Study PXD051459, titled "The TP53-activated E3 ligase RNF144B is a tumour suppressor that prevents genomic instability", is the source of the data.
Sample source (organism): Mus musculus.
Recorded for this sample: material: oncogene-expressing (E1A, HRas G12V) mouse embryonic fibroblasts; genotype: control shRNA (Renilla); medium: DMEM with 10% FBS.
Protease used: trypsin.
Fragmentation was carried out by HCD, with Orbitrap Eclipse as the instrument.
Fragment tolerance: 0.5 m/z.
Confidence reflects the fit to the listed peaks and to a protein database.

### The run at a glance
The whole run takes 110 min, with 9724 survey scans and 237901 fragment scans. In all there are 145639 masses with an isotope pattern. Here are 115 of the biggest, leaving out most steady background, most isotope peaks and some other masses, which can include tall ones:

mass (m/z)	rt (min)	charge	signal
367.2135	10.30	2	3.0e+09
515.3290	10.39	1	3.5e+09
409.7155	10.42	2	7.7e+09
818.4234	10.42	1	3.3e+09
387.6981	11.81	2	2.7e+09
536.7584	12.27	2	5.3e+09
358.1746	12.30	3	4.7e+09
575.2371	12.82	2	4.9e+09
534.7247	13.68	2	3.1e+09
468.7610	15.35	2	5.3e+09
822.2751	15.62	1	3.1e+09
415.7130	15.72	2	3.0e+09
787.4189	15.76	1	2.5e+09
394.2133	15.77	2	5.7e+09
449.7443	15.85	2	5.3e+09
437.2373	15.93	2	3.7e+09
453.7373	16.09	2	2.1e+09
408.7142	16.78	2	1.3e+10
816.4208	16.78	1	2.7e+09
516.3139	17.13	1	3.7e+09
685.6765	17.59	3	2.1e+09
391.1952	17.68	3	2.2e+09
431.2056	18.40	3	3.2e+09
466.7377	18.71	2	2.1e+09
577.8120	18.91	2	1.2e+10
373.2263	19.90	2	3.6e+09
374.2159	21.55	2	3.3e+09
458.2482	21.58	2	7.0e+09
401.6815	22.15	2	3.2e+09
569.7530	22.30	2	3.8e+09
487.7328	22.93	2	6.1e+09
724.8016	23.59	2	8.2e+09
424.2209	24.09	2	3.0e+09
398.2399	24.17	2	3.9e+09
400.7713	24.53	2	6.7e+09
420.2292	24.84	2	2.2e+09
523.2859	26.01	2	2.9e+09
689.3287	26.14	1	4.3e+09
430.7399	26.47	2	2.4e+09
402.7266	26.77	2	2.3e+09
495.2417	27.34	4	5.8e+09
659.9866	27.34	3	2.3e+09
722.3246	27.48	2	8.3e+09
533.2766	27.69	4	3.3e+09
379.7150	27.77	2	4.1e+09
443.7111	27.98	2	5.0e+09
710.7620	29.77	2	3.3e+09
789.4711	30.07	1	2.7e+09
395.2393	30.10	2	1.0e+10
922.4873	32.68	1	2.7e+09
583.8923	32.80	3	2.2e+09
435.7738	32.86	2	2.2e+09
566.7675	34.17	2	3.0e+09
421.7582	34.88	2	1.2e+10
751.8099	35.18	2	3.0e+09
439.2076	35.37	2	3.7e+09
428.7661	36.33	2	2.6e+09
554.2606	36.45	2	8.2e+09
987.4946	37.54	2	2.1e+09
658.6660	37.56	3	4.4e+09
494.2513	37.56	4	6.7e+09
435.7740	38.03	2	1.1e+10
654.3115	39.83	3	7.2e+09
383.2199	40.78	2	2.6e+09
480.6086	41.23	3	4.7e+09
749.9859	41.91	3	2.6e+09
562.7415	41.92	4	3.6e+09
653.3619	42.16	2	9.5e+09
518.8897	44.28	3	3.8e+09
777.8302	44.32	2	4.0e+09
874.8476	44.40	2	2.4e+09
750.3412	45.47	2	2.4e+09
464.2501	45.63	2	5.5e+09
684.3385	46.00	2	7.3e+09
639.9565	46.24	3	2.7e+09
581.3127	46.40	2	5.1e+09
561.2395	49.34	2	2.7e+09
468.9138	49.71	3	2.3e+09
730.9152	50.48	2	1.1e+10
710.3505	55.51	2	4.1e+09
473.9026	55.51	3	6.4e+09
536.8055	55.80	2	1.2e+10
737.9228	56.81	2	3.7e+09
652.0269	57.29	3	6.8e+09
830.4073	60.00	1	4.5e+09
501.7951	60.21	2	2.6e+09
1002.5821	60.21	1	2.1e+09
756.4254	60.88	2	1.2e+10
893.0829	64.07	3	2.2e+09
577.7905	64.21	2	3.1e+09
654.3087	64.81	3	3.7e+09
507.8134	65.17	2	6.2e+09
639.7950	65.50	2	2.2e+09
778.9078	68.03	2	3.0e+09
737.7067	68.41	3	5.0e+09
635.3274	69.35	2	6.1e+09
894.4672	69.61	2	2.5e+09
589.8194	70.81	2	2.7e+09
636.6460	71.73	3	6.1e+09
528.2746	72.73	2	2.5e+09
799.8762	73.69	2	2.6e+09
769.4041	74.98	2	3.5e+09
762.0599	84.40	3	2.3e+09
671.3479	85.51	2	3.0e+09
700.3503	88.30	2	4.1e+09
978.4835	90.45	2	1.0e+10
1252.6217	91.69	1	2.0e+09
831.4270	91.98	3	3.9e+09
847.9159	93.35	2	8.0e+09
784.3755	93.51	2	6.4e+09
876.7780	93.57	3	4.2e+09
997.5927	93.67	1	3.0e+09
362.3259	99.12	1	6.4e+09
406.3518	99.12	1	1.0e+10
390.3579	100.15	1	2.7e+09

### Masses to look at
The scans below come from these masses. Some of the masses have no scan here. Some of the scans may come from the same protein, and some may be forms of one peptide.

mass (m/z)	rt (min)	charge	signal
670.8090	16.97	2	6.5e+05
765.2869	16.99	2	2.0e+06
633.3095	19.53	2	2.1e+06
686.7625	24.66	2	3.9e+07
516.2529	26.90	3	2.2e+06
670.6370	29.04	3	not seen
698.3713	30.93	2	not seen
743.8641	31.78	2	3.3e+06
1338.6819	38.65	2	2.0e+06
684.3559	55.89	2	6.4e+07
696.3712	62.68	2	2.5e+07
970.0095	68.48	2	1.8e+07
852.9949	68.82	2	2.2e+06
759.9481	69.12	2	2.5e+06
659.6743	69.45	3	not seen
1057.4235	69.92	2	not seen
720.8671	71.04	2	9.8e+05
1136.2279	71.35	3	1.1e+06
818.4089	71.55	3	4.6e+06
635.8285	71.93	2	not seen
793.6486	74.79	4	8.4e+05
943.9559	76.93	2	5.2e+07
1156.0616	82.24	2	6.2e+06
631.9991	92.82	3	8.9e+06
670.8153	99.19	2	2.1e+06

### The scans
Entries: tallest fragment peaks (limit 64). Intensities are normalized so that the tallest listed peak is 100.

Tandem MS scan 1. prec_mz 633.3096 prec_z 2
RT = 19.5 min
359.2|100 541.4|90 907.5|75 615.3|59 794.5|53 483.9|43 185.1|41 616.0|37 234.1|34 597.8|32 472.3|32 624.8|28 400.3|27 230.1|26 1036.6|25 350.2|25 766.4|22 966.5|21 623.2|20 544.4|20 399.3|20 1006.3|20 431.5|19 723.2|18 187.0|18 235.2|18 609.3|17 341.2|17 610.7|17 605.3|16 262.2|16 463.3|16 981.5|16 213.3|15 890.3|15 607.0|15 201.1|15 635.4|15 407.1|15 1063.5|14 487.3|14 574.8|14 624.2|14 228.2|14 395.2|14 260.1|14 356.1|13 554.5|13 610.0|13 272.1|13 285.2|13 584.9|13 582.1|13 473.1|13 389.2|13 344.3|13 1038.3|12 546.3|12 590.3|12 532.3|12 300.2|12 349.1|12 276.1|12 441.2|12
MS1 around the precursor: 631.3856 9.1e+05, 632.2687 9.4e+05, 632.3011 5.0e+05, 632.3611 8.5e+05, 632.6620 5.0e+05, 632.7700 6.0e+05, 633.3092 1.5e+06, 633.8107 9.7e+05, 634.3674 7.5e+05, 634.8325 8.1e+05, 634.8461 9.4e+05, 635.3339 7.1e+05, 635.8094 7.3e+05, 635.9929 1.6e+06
Peak assignments: y2 +DK (262.2), y3 +P (359.2), y4 +L (472.3), y5 +H (609.3), y8 +NDQ (966.5), y8^2 (483.9), y9^2 +D (541.4), y10^2 +L (597.8), b2 +AL (185.1), b3 +D (300.2), b7 (794.5), b8 +L (907.5), y3-18 (341.2), y9-18 (1063.5), y4 13C (473.1)
Call: ALDNDQHLPDK
Estimated probability: 99%
From: E3 ubiquitin-protein ligase RNF213 (Rnf213, E9Q555)

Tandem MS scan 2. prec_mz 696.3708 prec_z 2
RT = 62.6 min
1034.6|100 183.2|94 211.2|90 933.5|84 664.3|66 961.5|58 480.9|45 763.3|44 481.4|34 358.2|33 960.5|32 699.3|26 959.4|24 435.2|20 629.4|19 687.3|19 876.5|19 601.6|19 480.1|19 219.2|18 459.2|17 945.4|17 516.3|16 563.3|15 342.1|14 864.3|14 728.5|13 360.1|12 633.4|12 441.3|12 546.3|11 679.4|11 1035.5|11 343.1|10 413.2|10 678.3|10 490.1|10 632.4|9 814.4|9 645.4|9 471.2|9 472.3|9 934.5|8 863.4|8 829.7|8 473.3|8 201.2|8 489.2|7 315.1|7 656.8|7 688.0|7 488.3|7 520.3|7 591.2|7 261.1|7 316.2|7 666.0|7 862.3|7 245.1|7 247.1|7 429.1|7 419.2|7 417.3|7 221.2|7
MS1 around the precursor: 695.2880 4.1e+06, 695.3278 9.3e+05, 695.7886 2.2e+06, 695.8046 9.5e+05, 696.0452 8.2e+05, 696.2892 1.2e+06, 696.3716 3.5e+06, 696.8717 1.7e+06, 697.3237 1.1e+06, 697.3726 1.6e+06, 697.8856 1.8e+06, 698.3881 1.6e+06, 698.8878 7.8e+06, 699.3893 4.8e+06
Peak assignments: y3 +C[Carbamidomethyl]QK (435.2), y4 +Q (563.3), y5 +T (664.3), y6 +V (763.3), y7 +L (876.5), y8 +G (933.5), y9 +T (1034.6), y10^2 +F (591.2), b2 +PL (211.2), b3 +F (358.2), b4 +T (459.2), b5 +G (516.3), b6 +L (629.4), b7 +V (728.5), b8 +T (829.7), y3-18 (417.3), y4-17 (546.3), b4-18 (441.3), a2 (183.2), a5 (488.3), precursor-18^2 (687.3), y8 13C (934.5), y9 13C (1035.5)
Call: PLFTGLVTQC[Carbamidomethyl]QK
Estimated probability: 99%
From: NAD(P)H-hydrate epimerase (Naxe, Q8K4Z3)

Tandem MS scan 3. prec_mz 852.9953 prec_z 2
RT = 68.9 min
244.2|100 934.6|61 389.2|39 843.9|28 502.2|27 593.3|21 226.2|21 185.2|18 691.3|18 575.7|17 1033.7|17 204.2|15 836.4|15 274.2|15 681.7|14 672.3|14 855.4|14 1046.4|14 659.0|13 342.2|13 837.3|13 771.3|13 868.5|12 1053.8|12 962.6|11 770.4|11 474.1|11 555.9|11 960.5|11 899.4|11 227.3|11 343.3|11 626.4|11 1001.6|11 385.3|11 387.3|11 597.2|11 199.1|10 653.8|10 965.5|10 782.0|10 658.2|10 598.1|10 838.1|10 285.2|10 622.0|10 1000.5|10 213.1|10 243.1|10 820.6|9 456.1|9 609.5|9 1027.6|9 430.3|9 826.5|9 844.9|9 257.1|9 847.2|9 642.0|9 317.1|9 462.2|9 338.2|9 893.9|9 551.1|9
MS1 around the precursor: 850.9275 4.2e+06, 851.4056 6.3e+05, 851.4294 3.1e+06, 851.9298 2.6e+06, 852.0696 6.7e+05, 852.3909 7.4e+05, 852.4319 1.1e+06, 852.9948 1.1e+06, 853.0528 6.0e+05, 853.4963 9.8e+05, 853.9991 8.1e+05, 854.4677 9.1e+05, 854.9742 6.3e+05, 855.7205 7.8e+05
Peak assignments: y2 +PK (244.2), y3 +V (343.3), y8 (934.6), y9 +V (1033.7), y12^2 +LLG (659.0), b2 +LC[Carbamidomethyl] (274.2), b3 +D (389.2), b4 +L (502.2), b6 +LG (672.3), b8 +VP (868.5), precursor-18^2 (843.9)
Call: LC[Carbamidomethyl]DLLGVPRPQLVPK
Estimated probability: 99%
From: Tubulin-specific chaperone D (Tbcd, Q8BYA0)

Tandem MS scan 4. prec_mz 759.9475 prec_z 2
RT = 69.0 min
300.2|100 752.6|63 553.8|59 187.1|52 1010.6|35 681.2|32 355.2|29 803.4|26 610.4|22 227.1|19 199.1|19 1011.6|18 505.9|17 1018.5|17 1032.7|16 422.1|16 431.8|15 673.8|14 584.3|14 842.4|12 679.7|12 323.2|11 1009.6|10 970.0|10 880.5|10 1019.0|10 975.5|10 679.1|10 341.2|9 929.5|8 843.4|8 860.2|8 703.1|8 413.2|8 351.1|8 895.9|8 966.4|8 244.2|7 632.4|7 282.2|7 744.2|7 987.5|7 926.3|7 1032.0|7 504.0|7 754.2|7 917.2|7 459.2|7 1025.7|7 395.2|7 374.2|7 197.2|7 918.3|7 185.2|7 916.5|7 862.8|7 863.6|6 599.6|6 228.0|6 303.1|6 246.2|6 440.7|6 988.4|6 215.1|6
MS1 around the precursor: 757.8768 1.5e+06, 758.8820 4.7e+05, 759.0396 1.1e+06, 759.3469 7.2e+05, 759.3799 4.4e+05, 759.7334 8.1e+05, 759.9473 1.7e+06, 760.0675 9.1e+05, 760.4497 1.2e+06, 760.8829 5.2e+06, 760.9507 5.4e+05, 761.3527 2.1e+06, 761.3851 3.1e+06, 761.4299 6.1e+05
Peak assignments: y2 +VK (246.2), y3 +G (303.1), y6 +PAL (584.3), y8 +PA (752.6), y9 +Q (880.5), y9^2 (440.7), y10 +E (1009.6), y11^2 +P (553.8), y12^2 +L (610.4), b2 +SV (187.1), b3 +L (300.2), b4 +L (413.2), b10 (1032.7), b3-18 (282.2), b4-18 (395.2)
Call: SVLLPEQPAPALGVK
Estimated probability: 99%
From: Transducin beta-like protein 3 (Tbl3, Q8C4J7)

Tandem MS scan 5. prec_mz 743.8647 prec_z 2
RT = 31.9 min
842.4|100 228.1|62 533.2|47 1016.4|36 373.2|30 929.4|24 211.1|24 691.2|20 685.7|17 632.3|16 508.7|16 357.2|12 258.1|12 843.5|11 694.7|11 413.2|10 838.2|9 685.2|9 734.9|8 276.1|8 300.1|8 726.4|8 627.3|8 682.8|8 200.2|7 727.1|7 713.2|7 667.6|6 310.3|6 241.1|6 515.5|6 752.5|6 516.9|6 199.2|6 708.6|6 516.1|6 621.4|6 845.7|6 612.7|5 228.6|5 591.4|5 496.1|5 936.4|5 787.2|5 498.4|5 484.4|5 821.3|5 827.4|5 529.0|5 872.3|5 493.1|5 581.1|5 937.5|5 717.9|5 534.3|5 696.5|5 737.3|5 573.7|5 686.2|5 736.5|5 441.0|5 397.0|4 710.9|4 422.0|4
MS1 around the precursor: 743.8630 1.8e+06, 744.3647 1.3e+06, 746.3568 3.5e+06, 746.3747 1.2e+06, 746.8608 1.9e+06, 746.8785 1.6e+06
Peak assignments: y2 +EK (276.1), y3 +P (373.2), y4 +C[Carbamidomethyl] (533.2), y5 +V (632.3), y7 +PL (842.4), y8 +S (929.4), y9 +S (1016.4), y9^2 (508.7), y12^2 +QEN (694.7), b2 +VQ (228.1), b3 +E (357.2), y2-18 (258.1), b2-17 (211.1), b6-18 (627.3), b9-18 (936.4), a2 (200.2), a8 (827.4), precursor-18^2 (734.9), y4 13C (534.3), y7 13C (843.5)
Call: VQENSSPLVC[Carbamidomethyl]PEK
Estimated probability: 99%
From: tRNA N(3)-cytidine methyltransferase METTL2 (Mettl2, Q8BMK1)

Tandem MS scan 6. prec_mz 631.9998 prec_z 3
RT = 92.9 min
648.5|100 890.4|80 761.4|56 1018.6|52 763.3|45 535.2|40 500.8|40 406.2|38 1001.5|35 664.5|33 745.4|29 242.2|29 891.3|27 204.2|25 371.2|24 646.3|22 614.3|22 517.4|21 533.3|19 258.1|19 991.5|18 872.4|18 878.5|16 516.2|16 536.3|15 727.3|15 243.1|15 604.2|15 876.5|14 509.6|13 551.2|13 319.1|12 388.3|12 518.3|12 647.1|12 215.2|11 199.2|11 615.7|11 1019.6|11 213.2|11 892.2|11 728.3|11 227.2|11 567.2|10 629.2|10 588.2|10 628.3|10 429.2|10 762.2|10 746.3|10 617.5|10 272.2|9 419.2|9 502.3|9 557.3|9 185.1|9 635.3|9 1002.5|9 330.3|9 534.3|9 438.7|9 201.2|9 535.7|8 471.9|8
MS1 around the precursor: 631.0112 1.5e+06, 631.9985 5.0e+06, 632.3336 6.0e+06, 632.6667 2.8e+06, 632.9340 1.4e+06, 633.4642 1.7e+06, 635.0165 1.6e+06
Peak assignments: y2 +GK (204.2), y3 +D (319.1), y4 +S (406.2), y5 +E (535.2), y6 +L (648.5), y7 +I (761.4), y8 +E (890.4), y9 +Q (1018.6), y9^2 (509.6), b5 (551.2), b6 +L (664.5), b7 +V (763.3), b8 +L (876.5), b8^2 (438.7), b5-18 (533.3), b6-18 (646.3), b5-18 13C (534.3), b6-18 13C (647.1), y8 13C (891.3), y9 13C (1019.6)
Call: QSTSFLVLQEILESDGK
Estimated probability: 99%
From: PDZ and LIM domain protein 1 (Pdlim1, O70400)

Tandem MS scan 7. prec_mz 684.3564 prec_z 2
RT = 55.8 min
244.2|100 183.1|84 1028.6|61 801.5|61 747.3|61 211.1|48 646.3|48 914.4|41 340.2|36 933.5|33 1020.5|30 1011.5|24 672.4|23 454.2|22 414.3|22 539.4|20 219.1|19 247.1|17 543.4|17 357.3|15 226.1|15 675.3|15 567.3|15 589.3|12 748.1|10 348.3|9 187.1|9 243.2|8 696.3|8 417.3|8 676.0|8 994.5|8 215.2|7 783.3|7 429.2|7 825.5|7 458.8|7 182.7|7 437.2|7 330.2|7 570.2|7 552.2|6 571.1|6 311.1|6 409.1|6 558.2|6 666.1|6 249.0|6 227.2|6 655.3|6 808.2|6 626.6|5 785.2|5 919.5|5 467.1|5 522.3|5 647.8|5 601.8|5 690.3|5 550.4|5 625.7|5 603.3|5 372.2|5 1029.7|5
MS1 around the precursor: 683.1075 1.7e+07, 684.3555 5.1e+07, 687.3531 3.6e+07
Peak assignments: y2 +PK (244.2), y3 +L (357.3), y4 +G (414.3), y5 +E (543.4), y6 +E (672.4), y7 +E (801.5), y8 +L (914.4), y9 +N (1028.6), b2 +PL (211.1), b3 +E (340.2), b4 +N (454.2), b5 +L (567.3), b6 +E (696.3), b7 +E (825.5), b9 +EG (1011.5), y2-18 (226.1), y6-17 (655.3), y7-18 (783.3), b4-17 (437.2), b5-17 (550.4), b9-17 (994.5), a2 (183.1), a5 (539.4), precursor-18^2 (675.3), y9 13C (1029.7)
Call: PLENLEEEGLPK
Estimated probability: 99%
From: 26S proteasome non-ATPase regulatory subunit 6 (Psmd6, Q99JI4)

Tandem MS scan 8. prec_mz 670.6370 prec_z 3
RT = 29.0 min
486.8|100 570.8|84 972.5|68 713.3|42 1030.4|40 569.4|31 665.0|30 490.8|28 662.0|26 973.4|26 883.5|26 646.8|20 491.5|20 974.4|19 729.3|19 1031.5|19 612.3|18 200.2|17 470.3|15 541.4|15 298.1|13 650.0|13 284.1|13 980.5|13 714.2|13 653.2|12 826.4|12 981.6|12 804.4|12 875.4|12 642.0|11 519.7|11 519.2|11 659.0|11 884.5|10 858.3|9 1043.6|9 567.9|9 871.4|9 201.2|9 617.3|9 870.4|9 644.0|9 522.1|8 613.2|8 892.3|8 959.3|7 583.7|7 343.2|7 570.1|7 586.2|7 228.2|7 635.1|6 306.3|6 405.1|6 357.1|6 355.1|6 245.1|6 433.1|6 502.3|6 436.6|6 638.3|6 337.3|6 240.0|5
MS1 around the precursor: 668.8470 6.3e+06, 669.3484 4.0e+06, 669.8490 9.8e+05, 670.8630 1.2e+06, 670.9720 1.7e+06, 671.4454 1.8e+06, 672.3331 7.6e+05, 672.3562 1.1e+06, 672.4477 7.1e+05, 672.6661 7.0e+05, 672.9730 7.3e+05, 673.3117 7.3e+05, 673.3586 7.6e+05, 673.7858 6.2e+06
Peak assignments: y2 +HK (284.1), y4 +EQ (541.4), y5 +A (612.3), y6 +T (713.3), y7 +L (826.4), y8 +G (883.5), y9 +P (980.5), y9^2 (490.8), y10^2 +G (519.2), b3 +[Gln->pyro-Glu]-QRS (355.1), b4 +D (470.3), b5 +V (569.4), b6 +C[Carbamidomethyl] (729.3), b7 +E (858.3), b9 +DG (1030.4), b3-18 (337.3), b11-18^2 (583.7), y5 13C (613.2), y6 13C (714.2), y8 13C (884.5), b9 13C (1031.5)
Call: [Gln->pyro-Glu]-QRSDVC[Carbamidomethyl]EDGPGLTAEQHK
Estimated probability: 99%
From: tRNA N(3)-cytidine methyltransferase METTL2 (Mettl2, Q8BMK1)

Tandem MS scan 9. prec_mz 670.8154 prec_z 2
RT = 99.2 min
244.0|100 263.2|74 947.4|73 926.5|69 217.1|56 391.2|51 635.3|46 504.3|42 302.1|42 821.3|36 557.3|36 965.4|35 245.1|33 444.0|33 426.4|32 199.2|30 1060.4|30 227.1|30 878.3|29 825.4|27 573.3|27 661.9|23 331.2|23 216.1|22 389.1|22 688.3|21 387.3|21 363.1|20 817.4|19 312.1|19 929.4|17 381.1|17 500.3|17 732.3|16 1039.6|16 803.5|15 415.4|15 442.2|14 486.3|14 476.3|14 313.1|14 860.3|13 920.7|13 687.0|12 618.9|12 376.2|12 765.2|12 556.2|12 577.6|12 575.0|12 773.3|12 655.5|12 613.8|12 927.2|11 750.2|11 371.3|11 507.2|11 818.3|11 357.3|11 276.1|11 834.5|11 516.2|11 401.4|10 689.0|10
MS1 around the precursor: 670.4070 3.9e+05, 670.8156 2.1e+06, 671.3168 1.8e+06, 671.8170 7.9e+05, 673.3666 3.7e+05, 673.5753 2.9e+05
Peak assignments: y2 +LM (263.2), y3 +L (376.2), b3 +DGA (244.0), b4 +F (391.2), b5 +L (504.3), b6 +M (635.3), b7 +D (750.2), b8 +A (821.3), b9 +G (878.3), b10 +S (965.4), y6-18 (573.3), y7-18 (688.3), b5-18 (486.3), b7-18 (732.3), b9-18 (860.3), b11-18 (1060.4), a3 (216.1), a4 (363.1), a5 (476.3), precursor-18^2 (661.9)
Call: DGAFLMDAGSLLM
Estimated probability: 99%
From: Protein transport protein Sec24A (Sec24a, Q3U2P1)

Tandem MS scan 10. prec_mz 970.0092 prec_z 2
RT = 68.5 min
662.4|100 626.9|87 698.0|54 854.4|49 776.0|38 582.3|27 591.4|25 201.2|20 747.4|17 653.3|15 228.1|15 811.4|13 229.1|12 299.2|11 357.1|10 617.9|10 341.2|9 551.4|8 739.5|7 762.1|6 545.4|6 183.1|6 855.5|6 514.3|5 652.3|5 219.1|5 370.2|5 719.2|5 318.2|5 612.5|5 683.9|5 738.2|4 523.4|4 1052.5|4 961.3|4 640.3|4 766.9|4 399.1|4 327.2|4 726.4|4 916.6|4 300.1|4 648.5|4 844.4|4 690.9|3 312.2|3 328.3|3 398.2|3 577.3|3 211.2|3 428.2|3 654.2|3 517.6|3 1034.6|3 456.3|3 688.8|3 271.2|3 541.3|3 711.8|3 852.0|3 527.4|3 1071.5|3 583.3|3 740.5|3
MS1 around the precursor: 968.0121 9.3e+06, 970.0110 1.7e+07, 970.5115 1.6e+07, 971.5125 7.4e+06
Peak assignments: y2 +EA (219.1), y3 +V (318.2), y6 +VGA (545.4), b3 +RLA (341.2), b5 +PI (551.4), b7 +TS (739.5), b8 +D (854.4), b10 +PT (1052.5), b11^2 +E (591.4), b12^2 +A (626.9), b13^2 +A (662.4), b14^2 +A (698.0), b15^2 +V (747.4), b16^2 +G (776.0), b17^2 +A (811.4), y2-18 (201.2), y5-18 (428.2), b10-18 (1034.6), b11-18^2 (582.3), b12-18^2 (617.9), a5 (523.4), b7 13C (740.5), b8 13C (855.5)
Call: RLAPITSDPTEAAAVGAVEA
Estimated probability: 99%
From: Pyruvate kinase PKM (Pkm, P52480)

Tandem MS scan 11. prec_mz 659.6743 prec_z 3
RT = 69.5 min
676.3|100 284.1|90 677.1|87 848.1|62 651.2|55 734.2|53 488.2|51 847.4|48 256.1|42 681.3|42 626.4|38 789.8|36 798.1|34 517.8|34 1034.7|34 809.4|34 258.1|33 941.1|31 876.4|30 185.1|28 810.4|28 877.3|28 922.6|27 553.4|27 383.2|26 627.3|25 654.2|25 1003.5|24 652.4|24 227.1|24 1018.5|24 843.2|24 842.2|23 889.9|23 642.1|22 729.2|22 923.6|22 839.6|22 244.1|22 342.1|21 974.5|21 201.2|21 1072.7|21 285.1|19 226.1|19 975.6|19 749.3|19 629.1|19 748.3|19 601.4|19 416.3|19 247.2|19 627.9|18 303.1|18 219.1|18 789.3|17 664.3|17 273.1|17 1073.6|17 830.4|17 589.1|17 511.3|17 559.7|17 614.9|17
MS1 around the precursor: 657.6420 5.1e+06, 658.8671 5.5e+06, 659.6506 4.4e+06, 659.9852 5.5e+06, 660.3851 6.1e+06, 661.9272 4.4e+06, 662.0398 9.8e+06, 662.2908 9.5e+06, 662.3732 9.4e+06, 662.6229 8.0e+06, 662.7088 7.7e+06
Peak assignments: y2 +QR (303.1), y3 +I (416.3), y4 +H (553.4), y5 +Q (681.3), y6 +Q (809.4), y7 +L (922.6), y10^2 +QGF (627.9), y11^2 +P (676.3), y12^2 +D (734.2), y13^2 +Q (798.1), y14^2 +V (847.4), b2 +PW (284.1), b3 +V (383.2), b4 +Q (511.3), b5 +D (626.4), y5-17 (664.3), a2 (256.1)
Call: PWVQDPQGFLQQHIQR
Estimated probability: 99%
From: E3 ubiquitin-protein ligase RNF213 (Rnf213, E9Q555)

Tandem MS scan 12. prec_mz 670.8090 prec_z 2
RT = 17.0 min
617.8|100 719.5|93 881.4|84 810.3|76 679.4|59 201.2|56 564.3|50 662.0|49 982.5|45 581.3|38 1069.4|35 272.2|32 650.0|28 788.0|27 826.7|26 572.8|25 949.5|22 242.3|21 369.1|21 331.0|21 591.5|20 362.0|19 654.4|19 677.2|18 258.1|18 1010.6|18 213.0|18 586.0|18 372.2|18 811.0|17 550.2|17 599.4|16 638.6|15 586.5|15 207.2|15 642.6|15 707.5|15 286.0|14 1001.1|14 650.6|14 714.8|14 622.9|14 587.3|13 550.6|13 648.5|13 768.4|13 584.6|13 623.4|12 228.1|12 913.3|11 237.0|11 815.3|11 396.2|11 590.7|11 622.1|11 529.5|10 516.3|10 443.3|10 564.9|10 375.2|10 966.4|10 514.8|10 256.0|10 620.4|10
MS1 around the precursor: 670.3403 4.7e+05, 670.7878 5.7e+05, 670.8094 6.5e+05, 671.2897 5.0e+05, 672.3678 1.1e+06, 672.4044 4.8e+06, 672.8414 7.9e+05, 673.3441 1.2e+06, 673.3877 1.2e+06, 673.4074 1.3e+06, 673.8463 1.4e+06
Peak assignments: y5 (564.3), y6 +N[Deamidated] (679.4), y7 +M (810.3), y8 +A (881.4), y9 +T (982.5), y10 +S (1069.4), y12^2 +VA (620.4), b2 +TV (201.2), b3 +A (272.2), precursor-18^2 (662.0)
Call: TVASTAMN[Deamidated]SQSSR
Estimated probability: 95%
From: Chromosome-associated kinesin KIF4 (Kif4, P33174)

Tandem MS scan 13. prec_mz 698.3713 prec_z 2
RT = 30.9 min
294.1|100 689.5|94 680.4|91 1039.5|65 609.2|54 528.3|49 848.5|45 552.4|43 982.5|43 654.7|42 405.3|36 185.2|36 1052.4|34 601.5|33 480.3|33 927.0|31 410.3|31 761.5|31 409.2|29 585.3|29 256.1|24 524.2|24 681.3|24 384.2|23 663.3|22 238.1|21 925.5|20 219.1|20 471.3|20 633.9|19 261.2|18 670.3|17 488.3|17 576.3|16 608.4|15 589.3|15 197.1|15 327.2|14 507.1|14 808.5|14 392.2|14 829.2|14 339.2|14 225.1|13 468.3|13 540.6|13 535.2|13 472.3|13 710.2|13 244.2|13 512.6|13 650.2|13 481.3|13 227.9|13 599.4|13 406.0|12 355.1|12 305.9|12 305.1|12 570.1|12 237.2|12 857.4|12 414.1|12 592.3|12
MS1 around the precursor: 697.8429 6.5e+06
Peak assignments: y4 (488.3), y5 +L (601.5), y8 +PQV (925.5), y9 +G (982.5), y10 +G (1039.5), y13^2 +PAT (654.7), b2 +SP (185.2), b3 +A (256.1), b5 +TG (414.1), b6 +G (471.3), b3-18 (238.1), b4-18 (339.2), precursor-18^2 (689.5)
Call: SPATGGPQVLNAQR
Estimated probability: 99%
From: Mitotic checkpoint serine/threonine-protein kinase BUB1 beta (Bub1b, Q9Z1S0)

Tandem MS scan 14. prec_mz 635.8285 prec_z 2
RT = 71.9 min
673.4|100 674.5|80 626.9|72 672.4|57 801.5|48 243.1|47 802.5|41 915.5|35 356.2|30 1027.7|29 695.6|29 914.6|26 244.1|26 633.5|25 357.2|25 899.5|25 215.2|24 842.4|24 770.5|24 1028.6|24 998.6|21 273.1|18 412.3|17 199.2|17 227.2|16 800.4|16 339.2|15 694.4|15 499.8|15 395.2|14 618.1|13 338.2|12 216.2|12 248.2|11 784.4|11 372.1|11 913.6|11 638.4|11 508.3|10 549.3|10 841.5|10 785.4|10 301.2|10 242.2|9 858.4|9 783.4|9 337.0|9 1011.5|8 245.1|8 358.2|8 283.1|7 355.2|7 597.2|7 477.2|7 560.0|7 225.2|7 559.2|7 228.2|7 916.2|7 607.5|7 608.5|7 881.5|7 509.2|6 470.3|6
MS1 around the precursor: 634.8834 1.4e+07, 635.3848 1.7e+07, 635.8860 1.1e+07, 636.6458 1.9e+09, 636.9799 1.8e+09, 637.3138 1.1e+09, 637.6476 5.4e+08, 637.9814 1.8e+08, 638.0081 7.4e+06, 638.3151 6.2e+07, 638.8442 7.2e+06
Compared with scan 7, the neutral mass is about 97.06 Da lighter. Recurring here: scan 7's y6 and y7. Shifted by that mass: scan 7's b3 to 243.1 (b2 here), b5 to 470.3 (b4 here).
Peak assignments: y6 (672.4), y7 +E (801.5), b2 +LE (243.1), b4 +NL (470.3), b9 (1027.7), y2-17 (227.2), y7-18 (783.4), y7-17 (784.4), y9-17 (1011.5), b2-18 (225.2), a2 (215.2), b3-18 or y3-18 (339.2), y8 or b8 (914.6), precursor-18^2 (626.9)
Call: LENLEEEGLPK
Estimated probability: 99%
From: 26S proteasome non-ATPase regulatory subunit 6 (Psmd6, Q99JI4)

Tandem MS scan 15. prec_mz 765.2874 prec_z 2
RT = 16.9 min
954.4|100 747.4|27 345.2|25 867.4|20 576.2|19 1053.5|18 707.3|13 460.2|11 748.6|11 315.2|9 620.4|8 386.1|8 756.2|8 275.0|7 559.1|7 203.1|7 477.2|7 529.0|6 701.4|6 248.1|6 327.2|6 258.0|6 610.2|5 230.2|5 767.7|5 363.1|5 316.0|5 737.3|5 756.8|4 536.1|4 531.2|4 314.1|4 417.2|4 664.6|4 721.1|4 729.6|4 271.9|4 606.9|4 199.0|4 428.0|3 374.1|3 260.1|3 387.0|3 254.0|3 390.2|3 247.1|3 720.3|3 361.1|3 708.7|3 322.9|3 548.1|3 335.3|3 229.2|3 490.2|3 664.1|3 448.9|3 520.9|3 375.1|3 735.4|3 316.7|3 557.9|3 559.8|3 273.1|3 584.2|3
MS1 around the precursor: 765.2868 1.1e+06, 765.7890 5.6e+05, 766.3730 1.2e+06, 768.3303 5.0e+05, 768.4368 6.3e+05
Peak assignments: y3 +PTK (345.2), y4 +D (460.2), y5 +C[Carbamidomethyl] (620.4), y6 +S (707.3), y7 +C[Carbamidomethyl] (867.4), y8 +S (954.4), y9 +V (1053.5), b2 +SD (203.1), b3 +C[Carbamidomethyl] (363.1), b4 +N (477.2), b5 +V (576.2), y2-18 (230.2), y3-18 (327.2)
Call: SDC[Carbamidomethyl]NVSC[Carbamidomethyl]SC[Carbamidomethyl]DPTK
Estimated probability: 99%
From: Chromosome-associated kinesin KIF4 (Kif4, P33174)

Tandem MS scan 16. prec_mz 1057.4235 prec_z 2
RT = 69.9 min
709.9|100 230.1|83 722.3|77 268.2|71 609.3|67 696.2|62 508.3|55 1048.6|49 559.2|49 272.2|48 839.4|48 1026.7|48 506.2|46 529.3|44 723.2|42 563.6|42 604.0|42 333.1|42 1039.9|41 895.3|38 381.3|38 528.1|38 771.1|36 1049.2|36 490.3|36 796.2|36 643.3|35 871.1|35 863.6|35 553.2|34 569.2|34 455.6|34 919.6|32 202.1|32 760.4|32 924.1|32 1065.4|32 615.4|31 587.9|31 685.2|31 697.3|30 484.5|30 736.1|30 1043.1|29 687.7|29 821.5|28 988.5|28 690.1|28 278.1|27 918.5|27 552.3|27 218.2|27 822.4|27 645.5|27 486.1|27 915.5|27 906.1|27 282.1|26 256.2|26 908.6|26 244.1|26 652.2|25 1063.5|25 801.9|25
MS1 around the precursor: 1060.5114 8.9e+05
Peak assignments: y2 +MK (278.1), y4 +DD (508.3), y5 +T (609.3), y6 +L (722.3), y7 +V (821.5), y12^2 (690.1), b2 +DN (230.1), b4 +ME (490.3), a2 (202.1), a3 (333.1), y6 13C (723.2)
Call: DNMENMGPENC[Carbamidomethyl]VLTDDMK at M+1
Estimated probability: 99%
From: Centromere protein H (Cenph, Q9QYM8)

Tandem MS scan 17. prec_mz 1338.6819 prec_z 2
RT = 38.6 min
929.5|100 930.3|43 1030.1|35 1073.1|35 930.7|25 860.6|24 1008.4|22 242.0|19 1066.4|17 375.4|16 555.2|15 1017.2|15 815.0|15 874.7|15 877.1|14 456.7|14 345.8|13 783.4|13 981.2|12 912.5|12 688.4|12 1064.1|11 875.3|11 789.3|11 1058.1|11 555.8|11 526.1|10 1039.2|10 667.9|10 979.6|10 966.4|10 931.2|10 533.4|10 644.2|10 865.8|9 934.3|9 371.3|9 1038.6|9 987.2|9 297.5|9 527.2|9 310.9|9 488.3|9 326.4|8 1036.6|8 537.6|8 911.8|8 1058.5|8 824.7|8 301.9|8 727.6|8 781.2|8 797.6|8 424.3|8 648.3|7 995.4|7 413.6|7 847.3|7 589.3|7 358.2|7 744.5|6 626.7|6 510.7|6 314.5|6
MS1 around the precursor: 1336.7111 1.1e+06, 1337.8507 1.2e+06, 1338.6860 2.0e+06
Peak assignments: y3 +IDK (375.4), y4 +I (488.3), y6 +SL (688.4), y9 +PSG (929.5), y10 +H (1066.4), b6 (533.4), b9 +EAN (847.3), b10 +S (934.3), y3-17 (358.2), y7-18 (727.6), y9-17 (912.5), b3-18 (242.0), b7-18 (644.2)
Call: TSASGEEANSRPVVQPHPSGSLIIDK
Estimated probability: 90%
From: PDZ and LIM domain protein 1 (Pdlim1, O70400)

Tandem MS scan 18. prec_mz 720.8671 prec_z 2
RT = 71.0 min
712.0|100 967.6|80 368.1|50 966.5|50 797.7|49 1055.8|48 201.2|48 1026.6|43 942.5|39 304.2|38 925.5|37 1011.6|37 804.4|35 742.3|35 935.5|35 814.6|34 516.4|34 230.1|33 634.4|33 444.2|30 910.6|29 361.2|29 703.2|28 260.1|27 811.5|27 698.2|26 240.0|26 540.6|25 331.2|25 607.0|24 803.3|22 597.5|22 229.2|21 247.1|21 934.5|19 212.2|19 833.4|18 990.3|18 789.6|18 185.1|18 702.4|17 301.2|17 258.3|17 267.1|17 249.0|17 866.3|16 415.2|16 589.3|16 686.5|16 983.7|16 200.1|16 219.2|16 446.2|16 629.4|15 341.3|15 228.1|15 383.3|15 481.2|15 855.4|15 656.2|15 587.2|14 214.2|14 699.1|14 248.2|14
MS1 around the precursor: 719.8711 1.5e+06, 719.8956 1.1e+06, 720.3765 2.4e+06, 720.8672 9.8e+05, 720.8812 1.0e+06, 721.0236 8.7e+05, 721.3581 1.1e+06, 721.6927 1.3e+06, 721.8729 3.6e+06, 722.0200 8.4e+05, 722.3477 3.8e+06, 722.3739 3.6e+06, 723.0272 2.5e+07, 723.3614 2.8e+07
Peak assignments: y3 +HVK (383.3), y5 +WE (698.2), y6 +L (811.5), y7 +N (925.5), y8 +T (1026.6), y9^2 +W (607.0), b2 +EV (229.2), b3 +W (415.2), b4 +T (516.4), a2 (201.2), precursor-18^2 (712.0), y5 13C (699.1)
Call: EVWTNLWEHVK
Estimated probability: 99%
From: E3 ubiquitin-protein ligase RNF213 (Rnf213, E9Q555)

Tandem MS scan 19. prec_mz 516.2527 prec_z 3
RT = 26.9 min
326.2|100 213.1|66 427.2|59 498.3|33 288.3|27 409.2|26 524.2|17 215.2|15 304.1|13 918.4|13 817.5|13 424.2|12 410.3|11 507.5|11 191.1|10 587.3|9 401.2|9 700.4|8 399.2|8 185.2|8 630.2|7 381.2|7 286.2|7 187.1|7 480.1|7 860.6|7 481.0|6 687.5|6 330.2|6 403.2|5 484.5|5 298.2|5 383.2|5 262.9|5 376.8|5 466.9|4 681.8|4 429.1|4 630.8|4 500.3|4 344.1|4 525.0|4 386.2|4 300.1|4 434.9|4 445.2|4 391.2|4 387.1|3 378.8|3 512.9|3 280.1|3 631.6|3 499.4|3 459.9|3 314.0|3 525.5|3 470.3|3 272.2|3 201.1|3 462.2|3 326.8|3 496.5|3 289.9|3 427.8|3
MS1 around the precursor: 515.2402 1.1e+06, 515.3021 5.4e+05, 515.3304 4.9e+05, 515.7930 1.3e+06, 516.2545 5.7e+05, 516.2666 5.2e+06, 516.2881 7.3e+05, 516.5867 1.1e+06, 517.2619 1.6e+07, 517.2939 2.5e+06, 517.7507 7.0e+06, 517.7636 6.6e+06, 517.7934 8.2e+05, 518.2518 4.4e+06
Peak assignments: y2 +IR (288.3), y3 +D (403.2), y4 +P (500.3), y5 +S (587.3), y6 +L (700.4), y7 +C[Carbamidomethyl] (860.6), b2 +RE (286.2), b6^2 (424.2), y3-17 (386.2), b4 or b8^2 (524.2)
Call: RETHYC[Carbamidomethyl]LSPDIR
Estimated probability: 99%
From: E3 ubiquitin-protein ligase RNF213 (Rnf213, E9Q555)

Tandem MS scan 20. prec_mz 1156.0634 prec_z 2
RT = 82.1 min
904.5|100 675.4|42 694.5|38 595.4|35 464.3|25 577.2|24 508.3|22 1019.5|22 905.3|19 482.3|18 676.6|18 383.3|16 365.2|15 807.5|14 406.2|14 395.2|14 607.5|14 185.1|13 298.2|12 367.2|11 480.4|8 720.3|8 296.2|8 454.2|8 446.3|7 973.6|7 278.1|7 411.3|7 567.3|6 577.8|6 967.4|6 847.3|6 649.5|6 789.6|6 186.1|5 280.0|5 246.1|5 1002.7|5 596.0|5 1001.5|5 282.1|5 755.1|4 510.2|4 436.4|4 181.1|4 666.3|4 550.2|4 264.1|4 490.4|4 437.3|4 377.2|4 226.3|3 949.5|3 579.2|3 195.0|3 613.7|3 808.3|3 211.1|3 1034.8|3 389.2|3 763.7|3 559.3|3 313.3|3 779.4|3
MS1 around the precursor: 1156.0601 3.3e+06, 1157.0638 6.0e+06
Peak assignments: y2 +AR (246.1), y3 +C[Carbamidomethyl] (406.2), y6 +GLV (675.4), y9 +GGD (904.5), y10 +N[Deamidated] (1019.5), b2 +SP (185.1), b3 +P (282.1), b4 +T (383.3), b5 +V (482.3), b6 +L (595.4), b7 +V (694.5), b8 +I (807.5), y3-17 (389.2), y10-18 (1001.5), b3-18 (264.1), b4-18 (365.2), b5-18 (464.3), b8-18 (789.6), b9-18 (949.5), a5 (454.2), a8 (779.4), y6 13C (676.6), b8 13C (808.3), y9 13C (905.3)
Call: SPPTVLVIC[Carbamidomethyl]GPGNN[Deamidated]GGDGLVC[Carbamidomethyl]AR
Estimated probability: 90%
From: NAD(P)H-hydrate epimerase (Naxe, Q8K4Z3)

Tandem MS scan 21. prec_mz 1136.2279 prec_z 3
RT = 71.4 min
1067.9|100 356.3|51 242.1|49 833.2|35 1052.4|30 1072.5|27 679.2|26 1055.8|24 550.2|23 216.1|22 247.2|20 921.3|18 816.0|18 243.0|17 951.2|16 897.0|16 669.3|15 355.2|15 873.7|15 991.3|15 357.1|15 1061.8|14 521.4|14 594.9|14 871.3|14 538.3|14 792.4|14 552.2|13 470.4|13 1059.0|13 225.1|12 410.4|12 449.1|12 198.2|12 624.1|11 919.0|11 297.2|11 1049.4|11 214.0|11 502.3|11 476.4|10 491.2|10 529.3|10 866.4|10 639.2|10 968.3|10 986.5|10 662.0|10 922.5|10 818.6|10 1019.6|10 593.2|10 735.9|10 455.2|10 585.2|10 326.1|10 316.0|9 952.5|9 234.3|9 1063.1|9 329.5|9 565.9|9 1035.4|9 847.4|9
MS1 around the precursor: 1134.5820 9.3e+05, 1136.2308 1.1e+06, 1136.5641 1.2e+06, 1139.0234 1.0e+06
Peak assignments: y2 +SK (234.3), y4 +SQ (449.1), y5 +T (550.2), y6 +E (679.2), y7 +I (792.4), y8 +E (921.3), y9 +M (1052.4), y14^2 (833.2), y15^2 +K (897.0), y18^2 +PED (1067.9), b2 +LQ (242.1), b3 +N (356.3), b4 +V (455.2), b6 +TI (669.3), y9-17 (1035.4), b5-18 (538.3), a2 (214.0), b2-17 or y4^2 (225.1), b3 13C (357.1), y8 13C (922.5)
Call: LQNVTISQLFKPEDKPEQEEMEIETSQSK at M+1
Estimated probability: 80%
Not ruled out: LQNVTISQLFKPEDKPEQ[Deamidated]EEMEIETSQSK [10%]
From: E3 ubiquitin-protein ligase RNF213 (Rnf213, E9Q555)

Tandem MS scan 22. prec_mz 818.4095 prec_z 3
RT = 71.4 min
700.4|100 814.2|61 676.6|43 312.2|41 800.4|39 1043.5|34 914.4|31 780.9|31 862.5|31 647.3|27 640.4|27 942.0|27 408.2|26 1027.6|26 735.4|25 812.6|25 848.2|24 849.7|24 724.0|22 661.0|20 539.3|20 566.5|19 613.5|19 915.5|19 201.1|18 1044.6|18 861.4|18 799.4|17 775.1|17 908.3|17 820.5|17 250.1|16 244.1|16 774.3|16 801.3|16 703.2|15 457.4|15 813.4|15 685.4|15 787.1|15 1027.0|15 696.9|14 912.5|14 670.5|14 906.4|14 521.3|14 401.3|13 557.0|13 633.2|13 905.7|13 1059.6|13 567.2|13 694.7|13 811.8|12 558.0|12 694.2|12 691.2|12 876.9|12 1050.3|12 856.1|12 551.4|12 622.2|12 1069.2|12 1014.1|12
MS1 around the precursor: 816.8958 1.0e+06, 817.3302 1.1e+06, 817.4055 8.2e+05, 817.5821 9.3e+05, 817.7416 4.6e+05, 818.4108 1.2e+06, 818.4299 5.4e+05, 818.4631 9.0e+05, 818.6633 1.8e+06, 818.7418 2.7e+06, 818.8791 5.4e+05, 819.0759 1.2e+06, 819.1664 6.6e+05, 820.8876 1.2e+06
Peak assignments: y2 +HR (312.2), y6 (700.4), y8 +TI (914.4), y9 +E (1043.5), y15^2 (848.2), y17^2 +MG (942.0), y19^2 +GI (1027.0), y22^3 +SVT (780.9), b2 +LS (201.1), b4 +VT (401.3), b20^2 (1014.1), y8 13C (915.5), y9 13C (1044.6)
Call: LSVTGIMGHSVQTVETISEGDHR
Estimated probability: 99%
From: Gem-associated protein 6 (Gemin6, Q9CX53)

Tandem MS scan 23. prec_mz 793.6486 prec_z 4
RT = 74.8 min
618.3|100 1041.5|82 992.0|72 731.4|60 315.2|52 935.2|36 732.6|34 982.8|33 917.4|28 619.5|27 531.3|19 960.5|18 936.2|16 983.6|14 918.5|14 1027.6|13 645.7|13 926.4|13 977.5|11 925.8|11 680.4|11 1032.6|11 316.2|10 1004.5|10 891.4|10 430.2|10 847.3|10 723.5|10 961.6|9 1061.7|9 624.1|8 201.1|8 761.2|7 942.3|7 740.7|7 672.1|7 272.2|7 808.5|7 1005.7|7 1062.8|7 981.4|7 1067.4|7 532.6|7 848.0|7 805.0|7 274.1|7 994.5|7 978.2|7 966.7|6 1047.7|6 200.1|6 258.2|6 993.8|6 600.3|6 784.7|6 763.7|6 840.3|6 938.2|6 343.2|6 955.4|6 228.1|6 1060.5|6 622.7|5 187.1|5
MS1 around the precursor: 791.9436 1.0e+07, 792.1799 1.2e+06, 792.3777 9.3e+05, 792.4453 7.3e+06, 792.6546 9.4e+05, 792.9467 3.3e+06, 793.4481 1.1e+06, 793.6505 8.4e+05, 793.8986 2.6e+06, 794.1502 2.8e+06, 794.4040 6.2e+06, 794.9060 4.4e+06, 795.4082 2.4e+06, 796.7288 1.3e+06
Peak assignments: y3 +PAK (315.2), y4 +D (430.2), y5 +T (531.3), y6 +S (618.3), y7 +L (731.4), y8 +W (917.4), y9 +S (1004.5), b8 (847.3), b9 +L (960.5), b17^2 (891.4), b18^2 +S (935.2), b19^2 +L (992.0), b20^2 +V (1041.5), b21^3 +S (723.5), y2-17 (201.1), y6-18 (600.3), b3-18 (258.2), b19-18^2 (982.8), y6 13C (619.5), y8 13C (918.5), b9 13C (961.6), y9 13C (1005.7)
Call: SSTFLSHSLSNQAGVHQSLVSSWLSTDPAK
Estimated probability: 99%
From: Nucleoporin Nup43 (Nup43, P59235)

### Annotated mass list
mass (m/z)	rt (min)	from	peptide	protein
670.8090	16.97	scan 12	TVASTAMN[Deamidated]SQSSR	Kif4
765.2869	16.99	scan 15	SDC[Carbamidomethyl]NVSC[Carbamidomethyl]SC[Carbamidomethyl]DPTK	Kif4
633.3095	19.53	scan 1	ALDNDQHLPDK	Rnf213
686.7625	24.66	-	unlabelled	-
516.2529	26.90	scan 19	RETHYC[Carbamidomethyl]LSPDIR	Rnf213
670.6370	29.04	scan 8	[Gln->pyro-Glu]-QRSDVC[Carbamidomethyl]EDGPGLTAEQHK	Mettl2
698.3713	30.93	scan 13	SPATGGPQVLNAQR	Bub1b
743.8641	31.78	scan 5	VQENSSPLVC[Carbamidomethyl]PEK	Mettl2
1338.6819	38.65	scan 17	TSASGEEANSRPVVQPHPSGSLIIDK	Pdlim1
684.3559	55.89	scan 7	PLENLEEEGLPK	Psmd6
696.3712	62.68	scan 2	PLFTGLVTQC[Carbamidomethyl]QK	Naxe
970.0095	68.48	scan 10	RLAPITSDPTEAAAVGAVEA	Pkm
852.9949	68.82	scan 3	LC[Carbamidomethyl]DLLGVPRPQLVPK	Tbcd
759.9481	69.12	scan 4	SVLLPEQPAPALGVK	Tbl3
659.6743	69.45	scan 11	PWVQDPQGFLQQHIQR	Rnf213
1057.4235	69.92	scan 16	DNMENMGPENC[Carbamidomethyl]VLTDDMK at M+1	Cenph
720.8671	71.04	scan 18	EVWTNLWEHVK	Rnf213
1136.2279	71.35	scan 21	LQNVTISQLFKPEDKPEQEEMEIETSQSK at M+1 (uncertain)	Rnf213
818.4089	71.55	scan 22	LSVTGIMGHSVQTVETISEGDHR	Gemin6
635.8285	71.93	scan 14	LENLEEEGLPK	Psmd6
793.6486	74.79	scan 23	SSTFLSHSLSNQAGVHQSLVSSWLSTDPAK	Nup43
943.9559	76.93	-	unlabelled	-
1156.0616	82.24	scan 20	SPPTVLVIC[Carbamidomethyl]GPGNN[Deamidated]GGDGLVC[Carbamidomethyl]AR	Naxe
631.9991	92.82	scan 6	QSTSFLVLQEILESDGK	Pdlim1
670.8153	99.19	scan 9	DGAFLMDAGSLLM	Sec24a

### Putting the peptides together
- Scans 1, 11, 18, 19 and 21: 5 peptides of E3 ubiquitin-protein ligase RNF213 (Rnf213, E9Q555). These scans cover residues 557-567, 1183-1194, 1461-1471, 3417-3445 and 4554-4569 of its 5148 residues.
- Scans 2 and 20: 2 peptides of NAD(P)H-hydrate epimerase (Naxe, Q8K4Z3). These scans cover residues 101-123 and 143-154 of its 282 residues.
- Scans 5 and 8: 2 peptides of tRNA N(3)-cytidine methyltransferase METTL2 (Mettl2, Q8BMK1). These scans cover residues 54-66 and 118-135 of its 389 residues.
- Scans 6 and 17: 2 peptides of PDZ and LIM domain protein 1 (Pdlim1, O70400). These scans cover residues 165-190 and 210-226 of its 327 residues.
- Scans 7 and 14: 2 peptides of 26S proteasome non-ATPase regulatory subunit 6 (Psmd6, Q99JI4). These scans cover residues 2-13 of its 389 residues.
- Scans 12 and 15: 2 peptides of Chromosome-associated kinesin KIF4 (Kif4, P33174). These scans cover residues 200-212 and 1104-1116 of its 1231 residues.